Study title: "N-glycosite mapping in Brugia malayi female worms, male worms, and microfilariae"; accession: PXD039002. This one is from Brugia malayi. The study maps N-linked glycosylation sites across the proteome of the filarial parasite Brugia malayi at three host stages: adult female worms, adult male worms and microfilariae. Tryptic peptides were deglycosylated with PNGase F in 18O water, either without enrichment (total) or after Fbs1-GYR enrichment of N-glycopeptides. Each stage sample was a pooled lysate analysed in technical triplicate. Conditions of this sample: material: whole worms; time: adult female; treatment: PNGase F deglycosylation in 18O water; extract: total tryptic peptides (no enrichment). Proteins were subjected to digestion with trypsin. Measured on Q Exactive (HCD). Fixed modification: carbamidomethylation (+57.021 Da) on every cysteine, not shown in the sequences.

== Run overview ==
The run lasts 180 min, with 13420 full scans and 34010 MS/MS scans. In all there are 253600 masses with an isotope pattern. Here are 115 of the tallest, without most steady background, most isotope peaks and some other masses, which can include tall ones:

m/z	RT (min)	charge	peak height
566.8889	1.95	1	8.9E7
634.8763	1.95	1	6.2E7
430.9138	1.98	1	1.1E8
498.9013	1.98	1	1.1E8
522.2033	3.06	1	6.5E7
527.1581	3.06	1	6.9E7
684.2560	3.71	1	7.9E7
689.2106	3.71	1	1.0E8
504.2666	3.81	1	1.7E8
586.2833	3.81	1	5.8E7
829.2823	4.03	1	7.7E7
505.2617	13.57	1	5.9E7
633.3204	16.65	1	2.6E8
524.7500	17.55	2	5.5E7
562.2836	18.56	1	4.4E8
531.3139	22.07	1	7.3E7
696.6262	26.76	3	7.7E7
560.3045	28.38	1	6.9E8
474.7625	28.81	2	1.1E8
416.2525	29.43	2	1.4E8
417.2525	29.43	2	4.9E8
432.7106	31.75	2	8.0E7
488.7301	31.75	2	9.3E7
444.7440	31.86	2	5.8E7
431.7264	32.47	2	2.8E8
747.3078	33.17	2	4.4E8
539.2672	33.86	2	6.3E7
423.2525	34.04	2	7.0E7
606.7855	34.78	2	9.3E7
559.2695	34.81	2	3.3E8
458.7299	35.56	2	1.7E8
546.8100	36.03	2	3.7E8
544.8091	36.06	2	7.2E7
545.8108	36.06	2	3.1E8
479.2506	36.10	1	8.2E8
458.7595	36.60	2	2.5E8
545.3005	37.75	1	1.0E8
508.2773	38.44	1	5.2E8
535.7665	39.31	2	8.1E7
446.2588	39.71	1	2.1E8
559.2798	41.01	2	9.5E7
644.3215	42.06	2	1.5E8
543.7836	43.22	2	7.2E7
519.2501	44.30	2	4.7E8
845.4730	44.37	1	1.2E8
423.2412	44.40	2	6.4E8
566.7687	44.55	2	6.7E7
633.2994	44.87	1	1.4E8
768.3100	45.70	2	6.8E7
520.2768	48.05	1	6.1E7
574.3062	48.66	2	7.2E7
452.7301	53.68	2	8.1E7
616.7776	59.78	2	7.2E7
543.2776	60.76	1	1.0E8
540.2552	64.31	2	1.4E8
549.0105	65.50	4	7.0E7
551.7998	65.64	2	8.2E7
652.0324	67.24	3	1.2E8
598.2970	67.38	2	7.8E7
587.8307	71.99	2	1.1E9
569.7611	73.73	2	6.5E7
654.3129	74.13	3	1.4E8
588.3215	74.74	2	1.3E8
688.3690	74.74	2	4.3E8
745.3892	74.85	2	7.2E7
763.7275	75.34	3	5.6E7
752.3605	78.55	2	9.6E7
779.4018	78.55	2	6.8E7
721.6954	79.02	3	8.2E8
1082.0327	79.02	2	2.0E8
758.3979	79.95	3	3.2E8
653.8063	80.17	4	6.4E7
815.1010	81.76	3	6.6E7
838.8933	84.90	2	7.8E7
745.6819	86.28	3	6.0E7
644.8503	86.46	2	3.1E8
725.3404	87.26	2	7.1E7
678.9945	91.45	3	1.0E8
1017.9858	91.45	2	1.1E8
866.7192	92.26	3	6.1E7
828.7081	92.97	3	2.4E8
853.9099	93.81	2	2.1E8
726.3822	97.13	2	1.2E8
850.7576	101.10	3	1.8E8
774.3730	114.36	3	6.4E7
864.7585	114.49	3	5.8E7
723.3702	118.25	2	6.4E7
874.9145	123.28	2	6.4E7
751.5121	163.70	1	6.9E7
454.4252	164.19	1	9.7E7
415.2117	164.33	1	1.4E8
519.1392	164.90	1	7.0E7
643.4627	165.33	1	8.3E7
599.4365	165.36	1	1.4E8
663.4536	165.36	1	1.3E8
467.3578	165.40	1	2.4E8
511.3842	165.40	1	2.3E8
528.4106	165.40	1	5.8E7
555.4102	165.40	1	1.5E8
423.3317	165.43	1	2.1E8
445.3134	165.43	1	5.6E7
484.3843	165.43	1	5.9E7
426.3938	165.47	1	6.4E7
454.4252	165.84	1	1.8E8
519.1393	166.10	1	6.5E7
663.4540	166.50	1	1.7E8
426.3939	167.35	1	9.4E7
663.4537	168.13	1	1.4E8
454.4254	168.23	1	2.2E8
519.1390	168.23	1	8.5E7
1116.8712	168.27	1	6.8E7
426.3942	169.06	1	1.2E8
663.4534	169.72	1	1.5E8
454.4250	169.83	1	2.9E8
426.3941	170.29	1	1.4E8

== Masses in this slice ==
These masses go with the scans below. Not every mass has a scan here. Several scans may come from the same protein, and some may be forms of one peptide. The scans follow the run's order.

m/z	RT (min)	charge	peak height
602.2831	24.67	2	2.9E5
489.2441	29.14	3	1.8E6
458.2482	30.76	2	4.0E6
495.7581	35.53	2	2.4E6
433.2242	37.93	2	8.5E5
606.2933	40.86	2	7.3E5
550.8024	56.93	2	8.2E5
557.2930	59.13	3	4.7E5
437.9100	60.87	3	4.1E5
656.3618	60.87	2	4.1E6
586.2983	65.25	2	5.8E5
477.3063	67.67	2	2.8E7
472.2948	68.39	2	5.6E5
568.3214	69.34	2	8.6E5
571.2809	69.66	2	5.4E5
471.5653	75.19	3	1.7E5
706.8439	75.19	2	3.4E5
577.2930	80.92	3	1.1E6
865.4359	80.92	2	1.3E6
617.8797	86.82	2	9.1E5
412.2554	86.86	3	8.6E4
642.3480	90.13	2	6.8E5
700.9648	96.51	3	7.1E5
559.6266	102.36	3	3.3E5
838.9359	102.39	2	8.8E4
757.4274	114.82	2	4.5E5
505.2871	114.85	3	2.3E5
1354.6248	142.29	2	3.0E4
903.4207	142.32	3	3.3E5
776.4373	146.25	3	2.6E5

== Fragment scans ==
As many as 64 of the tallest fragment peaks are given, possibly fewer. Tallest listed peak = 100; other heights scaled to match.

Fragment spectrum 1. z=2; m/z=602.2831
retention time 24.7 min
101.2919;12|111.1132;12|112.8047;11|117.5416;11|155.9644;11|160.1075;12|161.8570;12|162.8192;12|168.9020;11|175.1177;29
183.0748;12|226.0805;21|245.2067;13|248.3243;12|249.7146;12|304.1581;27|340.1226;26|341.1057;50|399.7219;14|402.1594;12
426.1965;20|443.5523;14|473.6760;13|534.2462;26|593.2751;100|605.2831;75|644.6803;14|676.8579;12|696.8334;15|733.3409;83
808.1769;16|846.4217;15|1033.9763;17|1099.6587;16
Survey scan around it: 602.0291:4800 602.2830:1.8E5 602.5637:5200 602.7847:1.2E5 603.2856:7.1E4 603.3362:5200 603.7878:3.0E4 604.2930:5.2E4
Sequence: QNDIQATEER
Chance of being right: 0.99
Not ruled out: none
Protein: Bm7929 (Bm7929, A0A4E9EUC1)
Annotation: y1 at 175.1177, b2-NH3 at 226.0805, y2 at 304.1581, b3-H2O at 340.1226, b3-NH3 at 341.1057, y4 at 534.2462, parent-H2O 2+ at 593.2751, y5 at 605.2831, y6 at 733.3409, y7 at 846.4217

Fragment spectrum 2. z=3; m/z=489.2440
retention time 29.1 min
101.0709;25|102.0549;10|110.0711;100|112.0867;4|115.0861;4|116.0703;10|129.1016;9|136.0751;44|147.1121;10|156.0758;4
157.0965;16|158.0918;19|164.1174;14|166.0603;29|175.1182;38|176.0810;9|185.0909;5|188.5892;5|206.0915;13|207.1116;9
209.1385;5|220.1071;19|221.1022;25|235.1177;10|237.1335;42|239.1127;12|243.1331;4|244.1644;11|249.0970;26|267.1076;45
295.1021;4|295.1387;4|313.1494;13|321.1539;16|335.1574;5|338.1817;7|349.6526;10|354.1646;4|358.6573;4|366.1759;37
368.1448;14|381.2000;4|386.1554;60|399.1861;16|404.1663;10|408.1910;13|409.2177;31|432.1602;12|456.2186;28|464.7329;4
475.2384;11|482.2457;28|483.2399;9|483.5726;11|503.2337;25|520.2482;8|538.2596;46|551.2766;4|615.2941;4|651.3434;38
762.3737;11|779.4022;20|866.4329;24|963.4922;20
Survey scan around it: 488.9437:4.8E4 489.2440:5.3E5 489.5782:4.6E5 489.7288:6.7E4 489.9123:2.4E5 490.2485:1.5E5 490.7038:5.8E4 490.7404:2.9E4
Sequence: VHEHPSQIEAYR
Chance of being right: 0.99
Not ruled out: none
Protein: Bm8701 (Bm8701, A0A0H5S1Y9)
Annotation: immonium Q at 101.0709, immonium E at 102.0549, immonium H at 110.0711, immonium R-NH3 at 112.0867, immonium Y at 136.0751, internal-PS-CO at 157.0965, y1-NH3 at 158.0918, y1 at 175.1182, internal-PS at 185.0909, a2 at 209.1385, internal-HP at 235.1177, b2 at 237.1335, internal-HE-CO at 239.1127, internal-IE at 243.1331, internal-HE-H2O at 249.0970, internal-HE at 267.1076, internal-PSQ-H2O at 295.1387, internal-PSQ at 313.1494, y2-NH3 at 321.1539, b6-H2O 2+ at 335.1574, y2 at 338.1817, b3 at 366.1759, y6-H2O 2+ at 381.2000, internal-HEH-H2O at 386.1554, b7-H2O 2+ at 399.1861, internal-HEH at 404.1663, b7 2+ at 408.1910, y3 at 409.2177, b8-NH3 2+ at 456.2186, b8 2+ at 464.7329, a4 at 475.2384, y8 2+ at 482.2457, parent-H2O 3+ at 483.2399, parent-H2O 3+ isotope at 483.5726, b4 at 503.2337, y4-H2O at 520.2482, y4 at 538.2596, y10 2+ at 615.2941, y5 at 651.3434, y6-NH3 at 762.3737, y6 at 779.4022, y7 at 866.4329, y8 at 963.4922

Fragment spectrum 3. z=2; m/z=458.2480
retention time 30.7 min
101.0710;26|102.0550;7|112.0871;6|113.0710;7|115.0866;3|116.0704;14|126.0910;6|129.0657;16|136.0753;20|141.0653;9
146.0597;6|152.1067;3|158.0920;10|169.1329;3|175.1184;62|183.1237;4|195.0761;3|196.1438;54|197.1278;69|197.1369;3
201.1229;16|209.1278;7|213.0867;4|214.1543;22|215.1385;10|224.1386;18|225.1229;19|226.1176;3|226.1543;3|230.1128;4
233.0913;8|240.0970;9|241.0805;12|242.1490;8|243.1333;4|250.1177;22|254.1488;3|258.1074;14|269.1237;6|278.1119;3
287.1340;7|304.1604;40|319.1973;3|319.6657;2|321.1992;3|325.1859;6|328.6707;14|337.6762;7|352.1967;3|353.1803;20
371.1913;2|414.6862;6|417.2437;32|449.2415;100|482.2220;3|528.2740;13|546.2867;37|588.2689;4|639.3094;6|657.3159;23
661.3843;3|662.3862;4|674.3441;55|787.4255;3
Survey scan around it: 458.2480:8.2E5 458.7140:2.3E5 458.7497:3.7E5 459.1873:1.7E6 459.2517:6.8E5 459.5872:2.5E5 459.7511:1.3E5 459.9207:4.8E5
Sequence: QLQEIER
Chance of being right: 0.99
Not ruled out: none
Protein: Bm8701 (Bm8701, A0A0H5S1Y9)
Annotation: a1 at 101.0710, immonium E at 102.0550, immonium R-NH3 at 112.0871, y1-NH3 at 158.0920, y1 at 175.1184, a2 at 214.1543, internal-EI-CO at 215.1385, b2-H2O at 224.1386, b2-NH3 at 225.1229, internal-QE-CO at 230.1128, internal-QE-H2O at 240.0970, b2 at 242.1490, internal-EI at 243.1333, internal-QE at 258.1074, y2-NH3 at 287.1340, y2 at 304.1604, y5-H2O 2+ at 328.6707, y5 2+ at 337.6762, b3-H2O at 352.1967, b3-NH3 at 353.1803, internal-LQE at 371.1913, y3 at 417.2437, parent-H2O 2+ at 449.2415, b4-NH3 at 482.2220, y4-H2O at 528.2740, y4 at 546.2867, y5-NH3 at 657.3159, y5 at 674.3441, y6 at 787.4255

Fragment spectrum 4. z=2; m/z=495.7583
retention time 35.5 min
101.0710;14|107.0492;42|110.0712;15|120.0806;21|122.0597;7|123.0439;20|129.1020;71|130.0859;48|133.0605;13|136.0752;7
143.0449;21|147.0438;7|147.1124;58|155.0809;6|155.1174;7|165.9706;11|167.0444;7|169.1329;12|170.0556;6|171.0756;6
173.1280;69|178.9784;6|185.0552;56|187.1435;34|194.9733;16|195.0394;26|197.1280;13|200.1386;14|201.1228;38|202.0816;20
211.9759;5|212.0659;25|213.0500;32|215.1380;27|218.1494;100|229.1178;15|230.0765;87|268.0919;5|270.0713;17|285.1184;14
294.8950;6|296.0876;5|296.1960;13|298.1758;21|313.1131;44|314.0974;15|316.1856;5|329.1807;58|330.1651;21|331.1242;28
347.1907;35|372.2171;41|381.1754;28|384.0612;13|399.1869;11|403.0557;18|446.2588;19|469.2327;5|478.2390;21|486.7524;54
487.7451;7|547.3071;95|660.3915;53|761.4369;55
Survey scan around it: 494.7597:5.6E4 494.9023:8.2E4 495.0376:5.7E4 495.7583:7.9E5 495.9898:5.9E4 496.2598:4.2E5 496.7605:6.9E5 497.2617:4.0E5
Sequence: DNTLTVEAK
Chance of being right: 0.99
Not ruled out: none
Protein: Bm8701 (Bm8701, A0A0H5S1Y9)
Annotation: y1-H2O at 129.1020, y1-NH3 at 130.0859, y1 at 147.1124, internal-TL-CO at 187.1435, internal-TL-H2O at 197.1280, y2-H2O at 200.1386, y2-NH3 at 201.1228, a2 at 202.0816, b2-H2O at 212.0659, b2-NH3 at 213.0500, internal-TL at 215.1380, y2 at 218.1494, internal-VE at 229.1178, b2 at 230.0765, internal-TLT-H2O at 298.1758, b3-H2O at 313.1131, b3-NH3 at 314.0974, internal-TLT at 316.1856, y3-H2O at 329.1807, y3-NH3 at 330.1651, b3 at 331.1242, y3 at 347.1907, y7-H2O 2+ at 372.2171, y4 at 446.2588, parent-H2O 2+ at 486.7524, y5 at 547.3071, y6 at 660.3915, y7 at 761.4369

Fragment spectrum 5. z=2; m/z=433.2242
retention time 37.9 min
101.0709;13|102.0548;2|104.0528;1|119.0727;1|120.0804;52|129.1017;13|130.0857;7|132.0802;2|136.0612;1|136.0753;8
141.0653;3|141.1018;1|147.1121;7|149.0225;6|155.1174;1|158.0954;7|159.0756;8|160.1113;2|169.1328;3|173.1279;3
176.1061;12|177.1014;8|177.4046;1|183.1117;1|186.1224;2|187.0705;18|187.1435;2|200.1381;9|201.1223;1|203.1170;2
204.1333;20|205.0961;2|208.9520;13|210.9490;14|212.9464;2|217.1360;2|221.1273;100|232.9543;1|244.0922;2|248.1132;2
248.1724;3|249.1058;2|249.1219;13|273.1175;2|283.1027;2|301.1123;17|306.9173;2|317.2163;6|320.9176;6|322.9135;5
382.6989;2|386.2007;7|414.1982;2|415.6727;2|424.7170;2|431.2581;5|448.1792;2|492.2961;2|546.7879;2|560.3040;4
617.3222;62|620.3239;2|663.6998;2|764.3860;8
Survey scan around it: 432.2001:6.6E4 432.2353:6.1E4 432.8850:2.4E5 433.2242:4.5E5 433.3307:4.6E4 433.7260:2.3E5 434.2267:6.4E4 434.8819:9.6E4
Sequence: TFGENIGK
Chance of being right: 0.99
Not ruled out: none
Protein: BMA-EIF-3.J (Bma-eif-3.J, A0A0H5SIV7)
Annotation: immonium E at 102.0548, immonium F at 120.0804, y1-H2O at 129.1017, y1-NH3 at 130.0857, y1 at 147.1121, internal-GE-CO at 159.0756, internal-FG-CO at 177.1014, y2-H2O at 186.1224, internal-GE at 187.0705, y2 at 204.1333, internal-FG at 205.0961, a2 at 221.1273, internal-EN at 244.0922, b2 at 249.1219, internal-GEN-H2O at 283.1027, internal-GEN at 301.1123, y3 at 317.2163, y7 2+ at 382.6989, internal-GENI at 414.1982, y4 at 431.2581, internal-FGEN at 448.1792, y5 at 560.3040, y6 at 617.3222, y7 at 764.3860

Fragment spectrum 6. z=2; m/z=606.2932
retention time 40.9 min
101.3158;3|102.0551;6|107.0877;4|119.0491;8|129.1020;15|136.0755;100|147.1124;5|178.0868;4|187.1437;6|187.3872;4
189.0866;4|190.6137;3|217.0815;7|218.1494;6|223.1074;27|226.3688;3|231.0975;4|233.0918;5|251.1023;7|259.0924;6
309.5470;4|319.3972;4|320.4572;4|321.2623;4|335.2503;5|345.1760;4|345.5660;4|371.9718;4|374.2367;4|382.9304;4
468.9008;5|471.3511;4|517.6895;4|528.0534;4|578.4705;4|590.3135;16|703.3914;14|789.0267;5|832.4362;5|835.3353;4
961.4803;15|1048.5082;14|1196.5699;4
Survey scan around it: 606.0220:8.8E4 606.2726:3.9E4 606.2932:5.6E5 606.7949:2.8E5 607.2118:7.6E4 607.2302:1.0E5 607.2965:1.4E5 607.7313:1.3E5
Sequence: YSEEISEGVAK
Chance of being right: 0.99
Not ruled out: none
Protein: Bm7929 (Bm7929, A0A4E9EUC1)
Annotation: immonium E at 102.0551, y1-H2O at 129.1020, immonium Y at 136.0755, y1 at 147.1124, internal-SE-CO at 189.0866, internal-SE at 217.0815, y2 at 218.1494, a2 at 223.1074, internal-EE-CO at 231.0975, b2-H2O at 233.0918, b2 at 251.1023, internal-EE at 259.0924, y4 at 374.2367, y6 at 590.3135, y7 at 703.3914, y8 at 832.4362, y9 at 961.4803, y10 at 1048.5082

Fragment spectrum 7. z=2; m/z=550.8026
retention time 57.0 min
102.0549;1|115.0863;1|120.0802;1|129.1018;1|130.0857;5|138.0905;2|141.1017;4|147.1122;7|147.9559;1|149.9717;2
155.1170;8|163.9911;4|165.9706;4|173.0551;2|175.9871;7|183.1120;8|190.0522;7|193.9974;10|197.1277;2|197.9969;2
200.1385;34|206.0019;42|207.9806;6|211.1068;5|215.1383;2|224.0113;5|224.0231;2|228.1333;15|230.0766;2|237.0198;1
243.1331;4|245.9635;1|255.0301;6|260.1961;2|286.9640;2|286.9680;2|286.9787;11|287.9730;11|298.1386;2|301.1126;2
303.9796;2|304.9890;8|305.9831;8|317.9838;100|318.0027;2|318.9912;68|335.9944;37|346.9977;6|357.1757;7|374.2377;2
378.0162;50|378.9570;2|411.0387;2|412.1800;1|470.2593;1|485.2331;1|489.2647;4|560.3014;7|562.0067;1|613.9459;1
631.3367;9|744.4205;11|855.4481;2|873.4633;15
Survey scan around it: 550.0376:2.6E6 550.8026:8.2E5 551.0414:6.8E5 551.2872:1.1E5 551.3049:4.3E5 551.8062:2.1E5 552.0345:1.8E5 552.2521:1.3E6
Sequence: NLELAADNLK
Chance of being right: 0.99
Not ruled out: none
Protein: Bm7929 (Bm7929, A0A4E9EUC1)
Annotation: immonium E at 102.0549, y1-H2O at 129.1018, y1-NH3 at 130.0857, y1 at 147.1122, a2 at 200.1385, b2-NH3 at 211.1068, b2 at 228.1333, y2 at 260.1961, internal-ADN at 301.1126, b3 at 357.1757, y3 at 374.2377, b4 at 470.2593, y4 at 489.2647, y5 at 560.3014, y6 at 631.3367, y7 at 744.4205, y8-H2O at 855.4481, y8 at 873.4633

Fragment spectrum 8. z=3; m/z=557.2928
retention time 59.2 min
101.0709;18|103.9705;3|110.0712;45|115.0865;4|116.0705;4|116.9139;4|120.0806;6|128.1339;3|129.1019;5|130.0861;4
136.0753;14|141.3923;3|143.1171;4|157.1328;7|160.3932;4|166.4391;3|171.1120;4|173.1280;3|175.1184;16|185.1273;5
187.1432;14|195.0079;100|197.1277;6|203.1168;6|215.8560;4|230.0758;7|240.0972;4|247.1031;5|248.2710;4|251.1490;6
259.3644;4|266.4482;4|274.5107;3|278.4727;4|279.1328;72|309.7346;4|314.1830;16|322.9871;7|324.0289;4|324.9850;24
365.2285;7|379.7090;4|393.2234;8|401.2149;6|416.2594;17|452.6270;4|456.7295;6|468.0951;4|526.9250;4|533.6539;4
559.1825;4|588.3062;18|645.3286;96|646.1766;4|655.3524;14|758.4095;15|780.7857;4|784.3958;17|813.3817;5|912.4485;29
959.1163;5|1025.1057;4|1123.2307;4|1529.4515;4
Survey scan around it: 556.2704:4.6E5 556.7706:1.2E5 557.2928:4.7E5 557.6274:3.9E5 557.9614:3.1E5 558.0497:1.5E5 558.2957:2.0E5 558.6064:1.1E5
Sequence: AALHYVEQIGGDQIR
Chance of being right: 0.99
Not ruled out: none
Protein: Bm7929 (Bm7929, A0A4E9EUC1)
Annotation: immonium Q at 101.0709, immonium H at 110.0712, a2 at 115.0865, immonium Y at 136.0753, internal-IG-CO at 143.1171, internal-AL-CO at 157.1328, internal-IG at 171.1120, y1 at 175.1184, internal-AL at 185.1273, internal-GGD at 230.0758, internal-LH at 251.1490, a4 at 365.2285, y7 2+ at 379.7090, b4 at 393.2234, y3 at 416.2594, b8 2+ at 456.7295, y5 at 588.3062, y6 at 645.3286, b6 at 655.3524, y7 at 758.4095, b7 at 784.3958, b8 at 912.4485

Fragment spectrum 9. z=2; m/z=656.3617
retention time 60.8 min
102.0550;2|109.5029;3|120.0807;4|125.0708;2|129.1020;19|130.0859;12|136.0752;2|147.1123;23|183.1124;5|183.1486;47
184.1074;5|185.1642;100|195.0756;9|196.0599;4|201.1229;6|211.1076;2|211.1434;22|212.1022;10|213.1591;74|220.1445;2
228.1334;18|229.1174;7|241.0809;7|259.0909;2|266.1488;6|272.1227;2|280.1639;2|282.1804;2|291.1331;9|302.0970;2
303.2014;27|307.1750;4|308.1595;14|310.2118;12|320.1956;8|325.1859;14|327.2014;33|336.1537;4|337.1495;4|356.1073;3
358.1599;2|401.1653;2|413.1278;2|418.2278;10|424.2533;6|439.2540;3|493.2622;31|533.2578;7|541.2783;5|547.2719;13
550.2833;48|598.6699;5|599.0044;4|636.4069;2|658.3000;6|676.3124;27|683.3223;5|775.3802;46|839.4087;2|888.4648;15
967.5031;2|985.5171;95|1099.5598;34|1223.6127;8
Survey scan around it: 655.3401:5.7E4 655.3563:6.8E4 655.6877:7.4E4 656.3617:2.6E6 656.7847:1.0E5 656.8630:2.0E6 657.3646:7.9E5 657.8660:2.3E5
Sequence: VLNPIVEEDGVK
Chance of being right: 0.99
Not ruled out: none
Protein: Bm8701 (Bm8701, A0A0H5S1Y9)
Annotation: immonium E at 102.0550, y1-H2O at 129.1020, y1-NH3 at 130.0859, y1 at 147.1123, internal-PI-CO at 183.1486, internal-NP-CO at 184.1074, a2 at 185.1642, internal-VE-CO at 201.1229, internal-VE-H2O at 211.1076, internal-PI at 211.1434, internal-NP at 212.1022, b2 at 213.1591, internal-LN at 228.1334, internal-VE at 229.1174, internal-EE-H2O at 241.0809, internal-EE at 259.0909, internal-DGV at 272.1227, internal-EDG at 302.0970, y3 at 303.2014, internal-PIV at 310.2118, internal-LNP at 325.1859, b3 at 327.2014, internal-VEE at 358.1599, internal-EDGV at 401.1653, y4 at 418.2278, b4 at 424.2533, internal-PIVE at 439.2540, y9 2+ at 493.2622, y10-H2O 2+ at 541.2783, y5 at 547.2719, y10 2+ at 550.2833, b6 at 636.4069, y6-H2O at 658.3000, y6 at 676.3124, internal-PIVEED at 683.3223, y7 at 775.3802, y8 at 888.4648, y9-H2O at 967.5031, y9 at 985.5171, y10 at 1099.5598

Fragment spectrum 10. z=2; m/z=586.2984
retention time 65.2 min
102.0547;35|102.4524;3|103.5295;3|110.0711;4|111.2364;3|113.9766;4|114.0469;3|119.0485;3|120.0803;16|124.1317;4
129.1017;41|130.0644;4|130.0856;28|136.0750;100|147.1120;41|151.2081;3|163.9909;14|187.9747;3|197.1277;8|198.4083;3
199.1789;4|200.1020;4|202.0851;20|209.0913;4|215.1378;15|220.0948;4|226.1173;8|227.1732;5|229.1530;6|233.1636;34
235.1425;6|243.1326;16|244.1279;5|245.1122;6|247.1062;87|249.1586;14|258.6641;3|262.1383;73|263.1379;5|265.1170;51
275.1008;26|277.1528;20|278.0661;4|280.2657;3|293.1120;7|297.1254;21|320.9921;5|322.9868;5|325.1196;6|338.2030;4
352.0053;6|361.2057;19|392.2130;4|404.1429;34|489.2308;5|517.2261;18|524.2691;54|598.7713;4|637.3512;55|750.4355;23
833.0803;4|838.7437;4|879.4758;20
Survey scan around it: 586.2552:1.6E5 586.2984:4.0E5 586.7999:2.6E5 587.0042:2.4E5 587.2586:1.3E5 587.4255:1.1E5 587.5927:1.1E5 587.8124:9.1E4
Sequence: EYEIIYVDK
Chance of being right: 0.99
Not ruled out: none
Protein: Bm7929 (Bm7929, A0A4E9EUC1)
Annotation: a1 at 102.0547, y1-H2O at 129.1017, y1-NH3 at 130.0856, immonium Y at 136.0750, y1 at 147.1120, internal-II-CO at 199.1789, internal-EI-CO at 215.1378, internal-II at 227.1732, internal-YV-CO at 235.1425, internal-EI at 243.1326, y2-H2O at 244.1279, y2-NH3 at 245.1122, internal-IY-CO at 249.1586, y2 at 262.1383, internal-YV at 263.1379, a2 at 265.1170, b2-H2O at 275.1008, internal-IY at 277.1528, b2 at 293.1120, y3 at 361.2057, b3-H2O at 404.1429, b4-H2O at 517.2261, y4 at 524.2691, y5 at 637.3512, y6 at 750.4355, y7 at 879.4758

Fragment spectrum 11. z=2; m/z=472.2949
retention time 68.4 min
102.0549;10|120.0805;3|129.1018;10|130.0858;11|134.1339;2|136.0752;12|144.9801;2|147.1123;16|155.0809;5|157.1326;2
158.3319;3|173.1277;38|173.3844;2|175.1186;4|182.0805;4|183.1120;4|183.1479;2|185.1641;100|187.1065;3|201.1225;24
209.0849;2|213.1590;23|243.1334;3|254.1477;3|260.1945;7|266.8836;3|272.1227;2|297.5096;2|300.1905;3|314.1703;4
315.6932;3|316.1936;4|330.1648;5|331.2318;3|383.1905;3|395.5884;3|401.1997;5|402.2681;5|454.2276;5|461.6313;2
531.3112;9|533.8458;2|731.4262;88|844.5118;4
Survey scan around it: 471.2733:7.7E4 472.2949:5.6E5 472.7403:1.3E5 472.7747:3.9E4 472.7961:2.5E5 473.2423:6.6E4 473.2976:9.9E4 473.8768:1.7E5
Sequence: VISLEAALK
Chance of being right: 0.99
Not ruled out: none
Protein: Bm7929 (Bm7929, A0A4E9EUC1)
Annotation: immonium E at 102.0549, y1-H2O at 129.1018, y1-NH3 at 130.0858, y1 at 147.1123, internal-IS-CO at 173.1277, internal-IS-H2O at 183.1120, a2 at 185.1641, internal-IS at 201.1225, b2 at 213.1590, internal-LE at 243.1334, y2 at 260.1945, internal-EAA at 272.1227, b3 at 300.1905, internal-LEA at 314.1703, internal-SLE at 330.1648, y3 at 331.2318, internal-SLEA at 401.1997, y4 at 402.2681, y5 at 531.3112, y7 at 731.4262, y8 at 844.5118

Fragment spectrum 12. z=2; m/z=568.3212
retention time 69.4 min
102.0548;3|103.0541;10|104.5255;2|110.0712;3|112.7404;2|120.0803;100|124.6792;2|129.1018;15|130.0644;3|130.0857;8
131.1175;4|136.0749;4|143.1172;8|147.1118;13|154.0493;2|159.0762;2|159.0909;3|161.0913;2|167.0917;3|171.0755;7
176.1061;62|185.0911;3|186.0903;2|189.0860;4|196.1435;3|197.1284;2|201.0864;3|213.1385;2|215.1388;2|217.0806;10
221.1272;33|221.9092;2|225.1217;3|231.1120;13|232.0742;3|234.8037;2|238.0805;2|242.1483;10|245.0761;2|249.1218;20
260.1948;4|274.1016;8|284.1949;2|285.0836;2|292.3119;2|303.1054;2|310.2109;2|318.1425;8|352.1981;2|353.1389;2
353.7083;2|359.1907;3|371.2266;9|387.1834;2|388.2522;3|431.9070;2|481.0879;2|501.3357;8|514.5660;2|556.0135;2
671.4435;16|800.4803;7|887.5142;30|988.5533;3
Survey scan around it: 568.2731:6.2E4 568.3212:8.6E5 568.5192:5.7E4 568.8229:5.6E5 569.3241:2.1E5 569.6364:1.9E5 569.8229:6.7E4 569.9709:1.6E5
Sequence: FTSEGILQIK
Chance of being right: 0.99
Not ruled out: none
Protein: Bm8701 (Bm8701, A0A0H5S1Y9)
Annotation: immonium E at 102.0548, immonium F at 120.0803, y1-H2O at 129.1018, y1-NH3 at 130.0857, y1 at 147.1118, internal-TS-CO at 161.0913, internal-TS-H2O at 171.0755, internal-TS at 189.0860, internal-SE at 217.0806, a2 at 221.1272, b2-H2O at 231.1120, internal-LQ at 242.1483, b2 at 249.1218, y2 at 260.1948, internal-SEG at 274.1016, internal-GIL at 284.1949, b3-H2O at 318.1425, y3-NH3 at 371.2266, internal-SEGI at 387.1834, y3 at 388.2522, y4 at 501.3357, y6 at 671.4435, y7 at 800.4803, y8 at 887.5142, y9 at 988.5533

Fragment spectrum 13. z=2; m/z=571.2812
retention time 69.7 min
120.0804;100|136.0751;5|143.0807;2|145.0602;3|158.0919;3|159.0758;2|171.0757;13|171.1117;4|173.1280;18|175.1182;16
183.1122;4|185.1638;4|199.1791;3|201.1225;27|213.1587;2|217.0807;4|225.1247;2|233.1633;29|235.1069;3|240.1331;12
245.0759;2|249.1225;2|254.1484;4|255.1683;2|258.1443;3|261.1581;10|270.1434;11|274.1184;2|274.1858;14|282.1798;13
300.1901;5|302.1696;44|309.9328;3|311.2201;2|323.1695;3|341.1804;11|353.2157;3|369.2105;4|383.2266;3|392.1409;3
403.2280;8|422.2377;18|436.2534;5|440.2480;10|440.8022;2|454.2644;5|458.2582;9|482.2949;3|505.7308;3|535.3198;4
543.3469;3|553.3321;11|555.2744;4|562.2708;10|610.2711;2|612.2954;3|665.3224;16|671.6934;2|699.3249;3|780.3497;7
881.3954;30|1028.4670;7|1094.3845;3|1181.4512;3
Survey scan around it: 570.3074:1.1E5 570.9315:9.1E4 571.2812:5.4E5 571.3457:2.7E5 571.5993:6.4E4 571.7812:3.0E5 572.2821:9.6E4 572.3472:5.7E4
Sequence: IFTDFDEVR
Chance of being right: 0.99
Not ruled out: none
Protein: dynamin GTPase (Bma-drp-1, A0A1I9G0N1)
Annotation: immonium F at 120.0804, y1-NH3 at 158.0919, y1 at 175.1182, internal-TD at 217.0807, a2 at 233.1633, internal-DE at 245.0759, internal-FT at 249.1225, b2 at 261.1581, y2 at 274.1858, internal-FDE at 392.1409, y3 at 403.2280, y8-H2O 2+ at 505.7308, parent-H2O 2+ at 562.2708, y5 at 665.3224, y6 at 780.3497, y7 at 881.3954, y8 at 1028.4670

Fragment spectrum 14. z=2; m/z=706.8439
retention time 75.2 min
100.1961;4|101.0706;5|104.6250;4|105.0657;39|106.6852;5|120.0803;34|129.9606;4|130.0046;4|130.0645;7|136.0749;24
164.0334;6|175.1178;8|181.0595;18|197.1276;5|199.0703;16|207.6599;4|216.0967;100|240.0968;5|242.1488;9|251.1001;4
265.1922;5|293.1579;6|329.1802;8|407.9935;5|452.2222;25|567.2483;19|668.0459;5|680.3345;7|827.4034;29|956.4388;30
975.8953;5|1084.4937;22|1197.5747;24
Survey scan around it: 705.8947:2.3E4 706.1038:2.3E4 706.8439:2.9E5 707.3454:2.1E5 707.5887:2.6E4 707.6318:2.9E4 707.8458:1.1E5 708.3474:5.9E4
Sequence: SQIQEFLDYNR
Chance of being right: 0.99
Not ruled out: none
Protein: 4-hydroxyphenylpyruvate dioxygenase (Bm2502, A0A1I9GEI8)
Annotation: immonium Q at 101.0706, immonium F at 120.0803, immonium Y at 136.0749, y1 at 175.1178, b2-NH3 at 199.0703, b2 at 216.0967, internal-QI at 242.1488, b3 at 329.1802, y3 at 452.2222, y4 at 567.2483, y5 at 680.3345, y6 at 827.4034, y7 at 956.4388, y8 at 1084.4937, y9 at 1197.5747

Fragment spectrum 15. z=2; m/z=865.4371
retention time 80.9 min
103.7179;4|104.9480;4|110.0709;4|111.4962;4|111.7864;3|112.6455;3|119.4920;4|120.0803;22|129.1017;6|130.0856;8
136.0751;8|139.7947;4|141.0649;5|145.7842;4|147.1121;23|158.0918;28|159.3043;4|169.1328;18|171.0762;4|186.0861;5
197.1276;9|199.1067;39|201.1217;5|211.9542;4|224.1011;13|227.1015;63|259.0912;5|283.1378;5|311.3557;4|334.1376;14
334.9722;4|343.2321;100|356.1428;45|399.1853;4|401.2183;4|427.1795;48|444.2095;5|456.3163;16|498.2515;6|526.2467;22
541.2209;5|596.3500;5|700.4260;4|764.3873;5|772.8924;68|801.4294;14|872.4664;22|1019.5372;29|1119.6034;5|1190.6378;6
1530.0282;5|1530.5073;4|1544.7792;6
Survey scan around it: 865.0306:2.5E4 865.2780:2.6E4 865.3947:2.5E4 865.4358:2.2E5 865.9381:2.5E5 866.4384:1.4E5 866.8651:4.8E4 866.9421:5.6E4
Sequence: NAPEEAVFADTEIPVK
Chance of being right: 0.99
Not ruled out: none
Protein: Bm8701 (Bm8701, A0A0H5S1Y9)
Annotation: immonium F at 120.0803, y1-H2O at 129.1017, y1-NH3 at 130.0856, y1 at 147.1121, a2 at 158.0918, internal-PV-CO at 169.1328, b2 at 186.0861, internal-PV at 197.1276, internal-PE-CO at 199.1067, internal-PE at 227.1015, internal-EE at 259.0912, b3 at 283.1378, internal-FAD at 334.1376, y3 at 343.2321, internal-PEE at 356.1428, internal-APEE at 427.1795, y4 at 456.3163, internal-PEEAV at 526.2467, b5 at 541.2209, y14-NH3 2+ at 764.3873, y14 2+ at 772.8924, y7 at 801.4294, y8 at 872.4664, y9 at 1019.5372, y14 at 1544.7792

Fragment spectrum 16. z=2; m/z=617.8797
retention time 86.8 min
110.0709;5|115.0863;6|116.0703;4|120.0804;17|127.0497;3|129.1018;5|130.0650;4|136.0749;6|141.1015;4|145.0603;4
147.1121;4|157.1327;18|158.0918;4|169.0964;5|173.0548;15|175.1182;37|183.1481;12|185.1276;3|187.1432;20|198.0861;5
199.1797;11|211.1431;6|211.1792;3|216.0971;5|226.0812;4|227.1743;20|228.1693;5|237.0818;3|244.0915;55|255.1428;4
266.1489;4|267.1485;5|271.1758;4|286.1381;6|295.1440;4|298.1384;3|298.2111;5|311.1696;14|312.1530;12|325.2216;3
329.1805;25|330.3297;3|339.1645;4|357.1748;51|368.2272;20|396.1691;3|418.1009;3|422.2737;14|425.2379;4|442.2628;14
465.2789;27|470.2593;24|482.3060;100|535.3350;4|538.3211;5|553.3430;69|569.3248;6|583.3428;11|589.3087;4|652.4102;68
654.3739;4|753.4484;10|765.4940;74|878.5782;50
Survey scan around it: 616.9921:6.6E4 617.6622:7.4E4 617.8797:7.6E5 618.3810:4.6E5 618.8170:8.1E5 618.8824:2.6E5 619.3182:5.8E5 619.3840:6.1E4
Sequence: GDAIILVAPPLR
Chance of being right: 0.99
Not ruled out: none
Protein: U6 snRNA-associated Sm-like protein LSm3 (bma-lsm-3, A0A0H5S714)
Annotation: internal-AP-CO at 141.1015, a2 at 145.0603, internal-AI-CO at 157.1327, y1-NH3 at 158.0918, internal-AP at 169.0964, b2 at 173.0548, y1 at 175.1182, internal-PL-CO at 183.1481, internal-AI at 185.1276, internal-II-CO at 199.1797, internal-PL at 211.1431, a3 at 216.0971, b3-H2O at 226.0812, internal-II at 227.1743, b3 at 244.0915, internal-APP at 266.1489, y2-NH3 at 271.1758, internal-AII at 298.2111, a4 at 329.1805, b4-H2O at 339.1645, b4 at 357.1748, y3-NH3 at 368.2272, a5 at 442.2628, y4-NH3 at 465.2789, b5 at 470.2593, y4 at 482.3060, y5 at 553.3430, b6 at 583.3428, y6 at 652.4102, b8 at 753.4484, y7 at 765.4940, y8 at 878.5782

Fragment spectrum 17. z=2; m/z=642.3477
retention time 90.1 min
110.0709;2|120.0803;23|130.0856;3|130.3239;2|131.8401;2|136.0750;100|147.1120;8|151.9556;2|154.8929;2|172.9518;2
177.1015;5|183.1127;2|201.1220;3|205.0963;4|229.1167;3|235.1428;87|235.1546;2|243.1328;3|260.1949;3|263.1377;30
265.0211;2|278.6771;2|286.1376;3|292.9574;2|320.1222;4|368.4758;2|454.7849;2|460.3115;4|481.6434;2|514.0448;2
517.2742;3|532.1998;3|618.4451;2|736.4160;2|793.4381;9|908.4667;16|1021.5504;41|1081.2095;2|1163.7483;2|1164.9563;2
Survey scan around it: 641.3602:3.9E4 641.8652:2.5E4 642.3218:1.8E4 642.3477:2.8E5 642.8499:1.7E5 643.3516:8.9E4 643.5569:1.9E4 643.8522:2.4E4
Sequence: YVLDGFETVIK
Chance of being right: 0.99
Not ruled out: none
Protein: Bm7929 (Bm7929, A0A4E9EUC1)
Annotation: immonium F at 120.0803, y1-NH3 at 130.0856, immonium Y at 136.0750, y1 at 147.1120, internal-GF-CO at 177.1015, internal-TV-H2O at 183.1127, internal-TV at 201.1220, internal-GF at 205.0963, internal-LD at 229.1167, a2 at 235.1428, y2 at 260.1949, b2 at 263.1377, internal-LDG at 286.1376, internal-DGF at 320.1222, y4 at 460.3115, y6 at 736.4160, y7 at 793.4381, y8 at 908.4667, y9 at 1021.5504

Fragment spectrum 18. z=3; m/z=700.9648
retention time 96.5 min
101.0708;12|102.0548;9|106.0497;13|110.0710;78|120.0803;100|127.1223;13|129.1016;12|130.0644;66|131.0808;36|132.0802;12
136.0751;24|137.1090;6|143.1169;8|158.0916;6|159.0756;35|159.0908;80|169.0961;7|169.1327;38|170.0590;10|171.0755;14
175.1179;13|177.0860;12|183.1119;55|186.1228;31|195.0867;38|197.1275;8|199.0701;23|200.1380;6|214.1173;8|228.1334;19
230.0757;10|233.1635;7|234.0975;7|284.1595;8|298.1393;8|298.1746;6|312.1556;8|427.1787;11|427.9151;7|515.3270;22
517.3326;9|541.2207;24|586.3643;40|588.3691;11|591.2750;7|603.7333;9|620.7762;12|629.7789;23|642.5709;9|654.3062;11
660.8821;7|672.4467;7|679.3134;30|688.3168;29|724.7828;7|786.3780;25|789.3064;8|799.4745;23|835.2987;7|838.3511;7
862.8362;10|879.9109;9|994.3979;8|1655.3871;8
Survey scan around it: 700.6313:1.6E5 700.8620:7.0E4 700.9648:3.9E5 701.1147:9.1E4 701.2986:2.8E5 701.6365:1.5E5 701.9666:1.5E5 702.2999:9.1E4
Sequence: no confident match

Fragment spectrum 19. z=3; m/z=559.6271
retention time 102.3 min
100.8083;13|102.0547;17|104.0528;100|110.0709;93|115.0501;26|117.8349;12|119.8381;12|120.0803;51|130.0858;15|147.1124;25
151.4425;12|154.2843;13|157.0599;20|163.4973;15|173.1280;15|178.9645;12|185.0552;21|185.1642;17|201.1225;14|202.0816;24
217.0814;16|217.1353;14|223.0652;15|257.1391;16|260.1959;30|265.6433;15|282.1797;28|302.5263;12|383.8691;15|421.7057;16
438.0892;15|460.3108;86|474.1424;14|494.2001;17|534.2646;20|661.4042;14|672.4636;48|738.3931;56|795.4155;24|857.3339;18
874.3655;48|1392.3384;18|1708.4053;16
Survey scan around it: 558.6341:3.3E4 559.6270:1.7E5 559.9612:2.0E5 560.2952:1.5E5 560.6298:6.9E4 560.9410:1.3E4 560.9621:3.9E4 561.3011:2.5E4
Sequence: SNATHFSEMLVSLLK
Chance of being right: 0.99
Not ruled out: none
Protein: BMA-EIF-3.J (Bma-eif-3.J, A0A0H5SIV7)
Annotation: immonium E at 102.0547, immonium M at 104.0528, immonium H at 110.0709, immonium F at 120.0803, y1-NH3 at 130.0858, y1 at 147.1124, internal-SL-CO at 173.1280, b2-NH3 at 185.0552, internal-SL at 201.1225, b2 at 202.0816, internal-SE at 217.0814, y2 at 260.1959, y4 at 460.3108, b5-NH3 at 494.2001, y6 at 672.4636, y13 2+ at 738.3931, y14 2+ at 795.4155, b8-NH3 at 857.3339, b8 at 874.3655

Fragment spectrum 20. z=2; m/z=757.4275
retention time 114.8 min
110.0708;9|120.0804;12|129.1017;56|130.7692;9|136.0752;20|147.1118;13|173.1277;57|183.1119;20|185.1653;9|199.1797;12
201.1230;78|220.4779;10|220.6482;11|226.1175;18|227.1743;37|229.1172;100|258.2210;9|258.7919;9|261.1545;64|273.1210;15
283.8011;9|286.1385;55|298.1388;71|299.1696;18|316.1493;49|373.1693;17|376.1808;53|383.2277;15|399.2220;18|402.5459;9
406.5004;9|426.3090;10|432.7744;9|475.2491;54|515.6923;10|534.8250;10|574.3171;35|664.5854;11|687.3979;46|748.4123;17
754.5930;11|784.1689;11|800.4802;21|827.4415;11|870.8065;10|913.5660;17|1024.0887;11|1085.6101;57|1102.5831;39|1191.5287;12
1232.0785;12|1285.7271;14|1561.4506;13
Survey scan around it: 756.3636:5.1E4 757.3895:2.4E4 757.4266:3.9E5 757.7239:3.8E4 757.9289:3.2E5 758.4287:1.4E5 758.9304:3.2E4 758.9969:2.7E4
Sequence: IDSLGDLLLVVDNK
Chance of being right: 0.99
Not ruled out: none
Protein: Bm7929 (Bm7929, A0A4E9EUC1)
Annotation: y1-H2O at 129.1017, y1 at 147.1118, internal-LL-CO at 199.1797, a2 at 201.1230, internal-LL at 227.1743, b2 at 229.1172, y2 at 261.1545, internal-LGD at 286.1385, b3-H2O at 298.1388, b3 at 316.1493, internal-DSLG at 373.1693, y3 at 376.1808, internal-LGDL at 399.2220, y4 at 475.2491, y5 at 574.3171, y6 at 687.3979, parent-H2O 2+ at 748.4123, y7 at 800.4802, b8 at 827.4415, y8 at 913.5660, y10 at 1085.6101, y12 at 1285.7271

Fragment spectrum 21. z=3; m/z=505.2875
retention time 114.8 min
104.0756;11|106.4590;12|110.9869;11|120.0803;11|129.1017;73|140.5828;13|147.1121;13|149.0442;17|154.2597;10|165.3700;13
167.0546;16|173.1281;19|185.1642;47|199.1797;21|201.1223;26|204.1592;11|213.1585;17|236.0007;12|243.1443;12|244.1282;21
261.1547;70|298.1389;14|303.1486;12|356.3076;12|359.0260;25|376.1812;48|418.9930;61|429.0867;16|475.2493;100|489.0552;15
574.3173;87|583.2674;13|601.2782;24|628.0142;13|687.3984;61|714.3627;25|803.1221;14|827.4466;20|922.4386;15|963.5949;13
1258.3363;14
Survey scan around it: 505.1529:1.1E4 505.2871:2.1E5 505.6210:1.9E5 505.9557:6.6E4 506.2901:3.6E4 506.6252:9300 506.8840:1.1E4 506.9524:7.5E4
The same neutral mass as scan 20, at another charge and at about the same time. The peaks in common include scan 20's b8, y1, y2, y3, y4, y5 and y6.
Sequence: IDSLGDLLLVVDNK
Chance of being right: 0.98
Not ruled out: none
Protein: Bm7929 (Bm7929, A0A4E9EUC1)
Annotation: y1-H2O at 129.1017, y1 at 147.1121, internal-LV-CO at 185.1642, a2 at 201.1223, internal-LV at 213.1585, y2-H2O at 243.1443, y2-NH3 at 244.1282, y2 at 261.1547, b3-H2O at 298.1389, y3 at 376.1812, y4 at 475.2493, y5 at 574.3173, b6-H2O at 583.2674, b6 at 601.2782, y6 at 687.3984, b7 at 714.3627, b8 at 827.4466

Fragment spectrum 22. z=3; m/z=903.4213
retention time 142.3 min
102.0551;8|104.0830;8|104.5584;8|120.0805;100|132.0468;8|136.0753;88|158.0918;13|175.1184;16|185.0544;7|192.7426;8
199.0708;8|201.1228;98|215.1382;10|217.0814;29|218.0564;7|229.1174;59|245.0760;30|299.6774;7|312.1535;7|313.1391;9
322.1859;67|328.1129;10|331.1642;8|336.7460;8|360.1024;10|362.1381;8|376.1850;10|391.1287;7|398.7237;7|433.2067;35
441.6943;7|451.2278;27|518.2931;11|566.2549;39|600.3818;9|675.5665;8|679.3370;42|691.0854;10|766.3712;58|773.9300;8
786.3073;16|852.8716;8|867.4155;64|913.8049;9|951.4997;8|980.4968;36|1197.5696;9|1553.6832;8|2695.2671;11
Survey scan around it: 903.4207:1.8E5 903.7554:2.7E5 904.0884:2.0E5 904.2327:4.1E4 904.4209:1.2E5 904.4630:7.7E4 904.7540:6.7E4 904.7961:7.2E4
Sequence: DLFGIDEDETLTYSELTSLDEFR
Chance of being right: 0.99
Not ruled out: none
Protein: BMA-EIF-3.J (Bma-eif-3.J, A0A0H5SIV7)
Annotation: immonium E at 102.0551, immonium F at 120.0805, immonium Y at 136.0753, y1-NH3 at 158.0918, y1 at 175.1184, internal-SE-H2O at 199.0708, a2 at 201.1228, internal-TL at 215.1382, internal-SE at 217.0814, b2 at 229.1174, internal-DE at 245.0760, y2 at 322.1859, y5-H2O 2+ at 331.1642, internal-DED at 360.1024, b3 at 376.1850, b4 at 433.2067, y3 at 451.2278, y4 at 566.2549, y5 at 679.3370, y6 at 766.3712, y7 at 867.4155, y8 at 980.4968

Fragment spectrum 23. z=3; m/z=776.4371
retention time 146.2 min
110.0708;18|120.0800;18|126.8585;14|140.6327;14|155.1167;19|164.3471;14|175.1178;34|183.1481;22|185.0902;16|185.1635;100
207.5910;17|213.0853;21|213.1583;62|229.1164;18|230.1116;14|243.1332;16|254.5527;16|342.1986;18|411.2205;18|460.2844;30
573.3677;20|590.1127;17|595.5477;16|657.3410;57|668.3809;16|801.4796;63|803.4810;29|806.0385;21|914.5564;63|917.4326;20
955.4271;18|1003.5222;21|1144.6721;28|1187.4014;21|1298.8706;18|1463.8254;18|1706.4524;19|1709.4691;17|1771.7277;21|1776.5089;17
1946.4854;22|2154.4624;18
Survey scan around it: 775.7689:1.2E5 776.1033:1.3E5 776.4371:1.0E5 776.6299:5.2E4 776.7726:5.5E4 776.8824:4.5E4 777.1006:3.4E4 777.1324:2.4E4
Sequence: VLESIDPLSDLTQLDILTAIR picked at isotope +2
Chance of being right: 0.90
Not ruled out: none
Protein: dynamin GTPase (Bma-drp-1, A0A1I9G0N1)
Annotation: y1 at 175.1178, internal-DP-CO at 185.0902, a2 at 185.1635, internal-DP at 213.0853, b2 at 213.1583, internal-ID at 229.1164, internal-TQ at 230.1116, internal-LE at 243.1332, b3 at 342.1986, b4-H2O at 411.2205, y4 at 460.2844, y5 at 573.3677, b6 at 657.3410, y7 at 801.4796, y8 at 914.5564

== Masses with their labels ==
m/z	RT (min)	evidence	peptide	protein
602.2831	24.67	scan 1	QNDIQATEER	Bm7929 (A0A4E9EUC1)
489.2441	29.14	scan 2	VHEHPSQIEAYR	Bm8701 (A0A0H5S1Y9)
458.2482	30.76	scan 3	QLQEIER	Bm8701 (A0A0H5S1Y9)
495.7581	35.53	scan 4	DNTLTVEAK	Bm8701 (A0A0H5S1Y9)
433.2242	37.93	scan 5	TFGENIGK	Bma-eif-3.J
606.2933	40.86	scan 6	YSEEISEGVAK	Bm7929 (A0A4E9EUC1)
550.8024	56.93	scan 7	NLELAADNLK	Bm7929 (A0A4E9EUC1)
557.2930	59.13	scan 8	AALHYVEQIGGDQIR	Bm7929 (A0A4E9EUC1)
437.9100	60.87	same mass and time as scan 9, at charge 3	VLNPIVEEDGVK	Bm8701 (A0A0H5S1Y9)
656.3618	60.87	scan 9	VLNPIVEEDGVK	Bm8701 (A0A0H5S1Y9)
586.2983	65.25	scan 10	EYEIIYVDK	Bm7929 (A0A4E9EUC1)
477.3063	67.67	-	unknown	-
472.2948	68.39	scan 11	VISLEAALK	Bm7929 (A0A4E9EUC1)
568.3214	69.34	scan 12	FTSEGILQIK	Bm8701 (A0A0H5S1Y9)
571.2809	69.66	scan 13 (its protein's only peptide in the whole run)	IFTDFDEVR	Bma-drp-1 (rests on one peptide)
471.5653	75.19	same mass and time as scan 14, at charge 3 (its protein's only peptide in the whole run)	SQIQEFLDYNR	4-hydroxyphenylpyruvate dioxygenase (A0A1I9GEI8) (rests on one peptide)
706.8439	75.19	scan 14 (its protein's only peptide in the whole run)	SQIQEFLDYNR	4-hydroxyphenylpyruvate dioxygenase (A0A1I9GEI8) (rests on one peptide)
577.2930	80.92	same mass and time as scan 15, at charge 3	NAPEEAVFADTEIPVK	Bm8701 (A0A0H5S1Y9)
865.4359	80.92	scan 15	NAPEEAVFADTEIPVK	Bm8701 (A0A0H5S1Y9)
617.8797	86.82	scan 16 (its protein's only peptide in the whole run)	GDAIILVAPPLR	bma-lsm-3 (rests on one peptide)
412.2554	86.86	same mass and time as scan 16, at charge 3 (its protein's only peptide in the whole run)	GDAIILVAPPLR	bma-lsm-3 (rests on one peptide)
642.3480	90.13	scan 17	YVLDGFETVIK	Bm7929 (A0A4E9EUC1)
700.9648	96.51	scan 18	unknown	-
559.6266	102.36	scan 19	SNATHFSEMLVSLLK	Bma-eif-3.J
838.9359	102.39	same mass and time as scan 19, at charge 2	SNATHFSEMLVSLLK	Bma-eif-3.J
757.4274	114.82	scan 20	IDSLGDLLLVVDNK	Bm7929 (A0A4E9EUC1)
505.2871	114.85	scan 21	IDSLGDLLLVVDNK	Bm7929 (A0A4E9EUC1)
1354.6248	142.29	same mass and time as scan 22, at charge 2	DLFGIDEDETLTYSELTSLDEFR	Bma-eif-3.J
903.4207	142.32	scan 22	DLFGIDEDETLTYSELTSLDEFR	Bma-eif-3.J
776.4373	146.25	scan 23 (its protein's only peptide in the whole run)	VLESIDPLSDLTQLDILTAIR picked at isotope +2	Bma-drp-1 (rests on one peptide)

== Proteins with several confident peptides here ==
- Scans 1, 6, 7, 8, 10, 11, 17, 20 and 21: 8 peptides of Bm7929 (Bm7929, A0A4E9EUC1). These scans cover residues 135-143, 223-231, 304-313, 359-369, 438-448, 468-491 and 533-547 of its 724 residues.
- Scans 2, 3, 4, 9, 12 and 15: 6 peptides of Bm8701 (Bm8701, A0A0H5S1Y9). These scans cover residues 47-53, 74-97, 121-129, 158-167 and 171-186 of its 188 residues.
- Scans 5, 19 and 22: 3 peptides of BMA-EIF-3.J (Bma-eif-3.J, A0A0H5SIV7). These scans cover residues 86-116 and 122-136 of its 212 residues.
- Scans 13 and 23: 2 peptides of dynamin GTPase (Bma-drp-1, A0A1I9G0N1). These scans cover residues 136-144 and 413-433 of its 740 residues.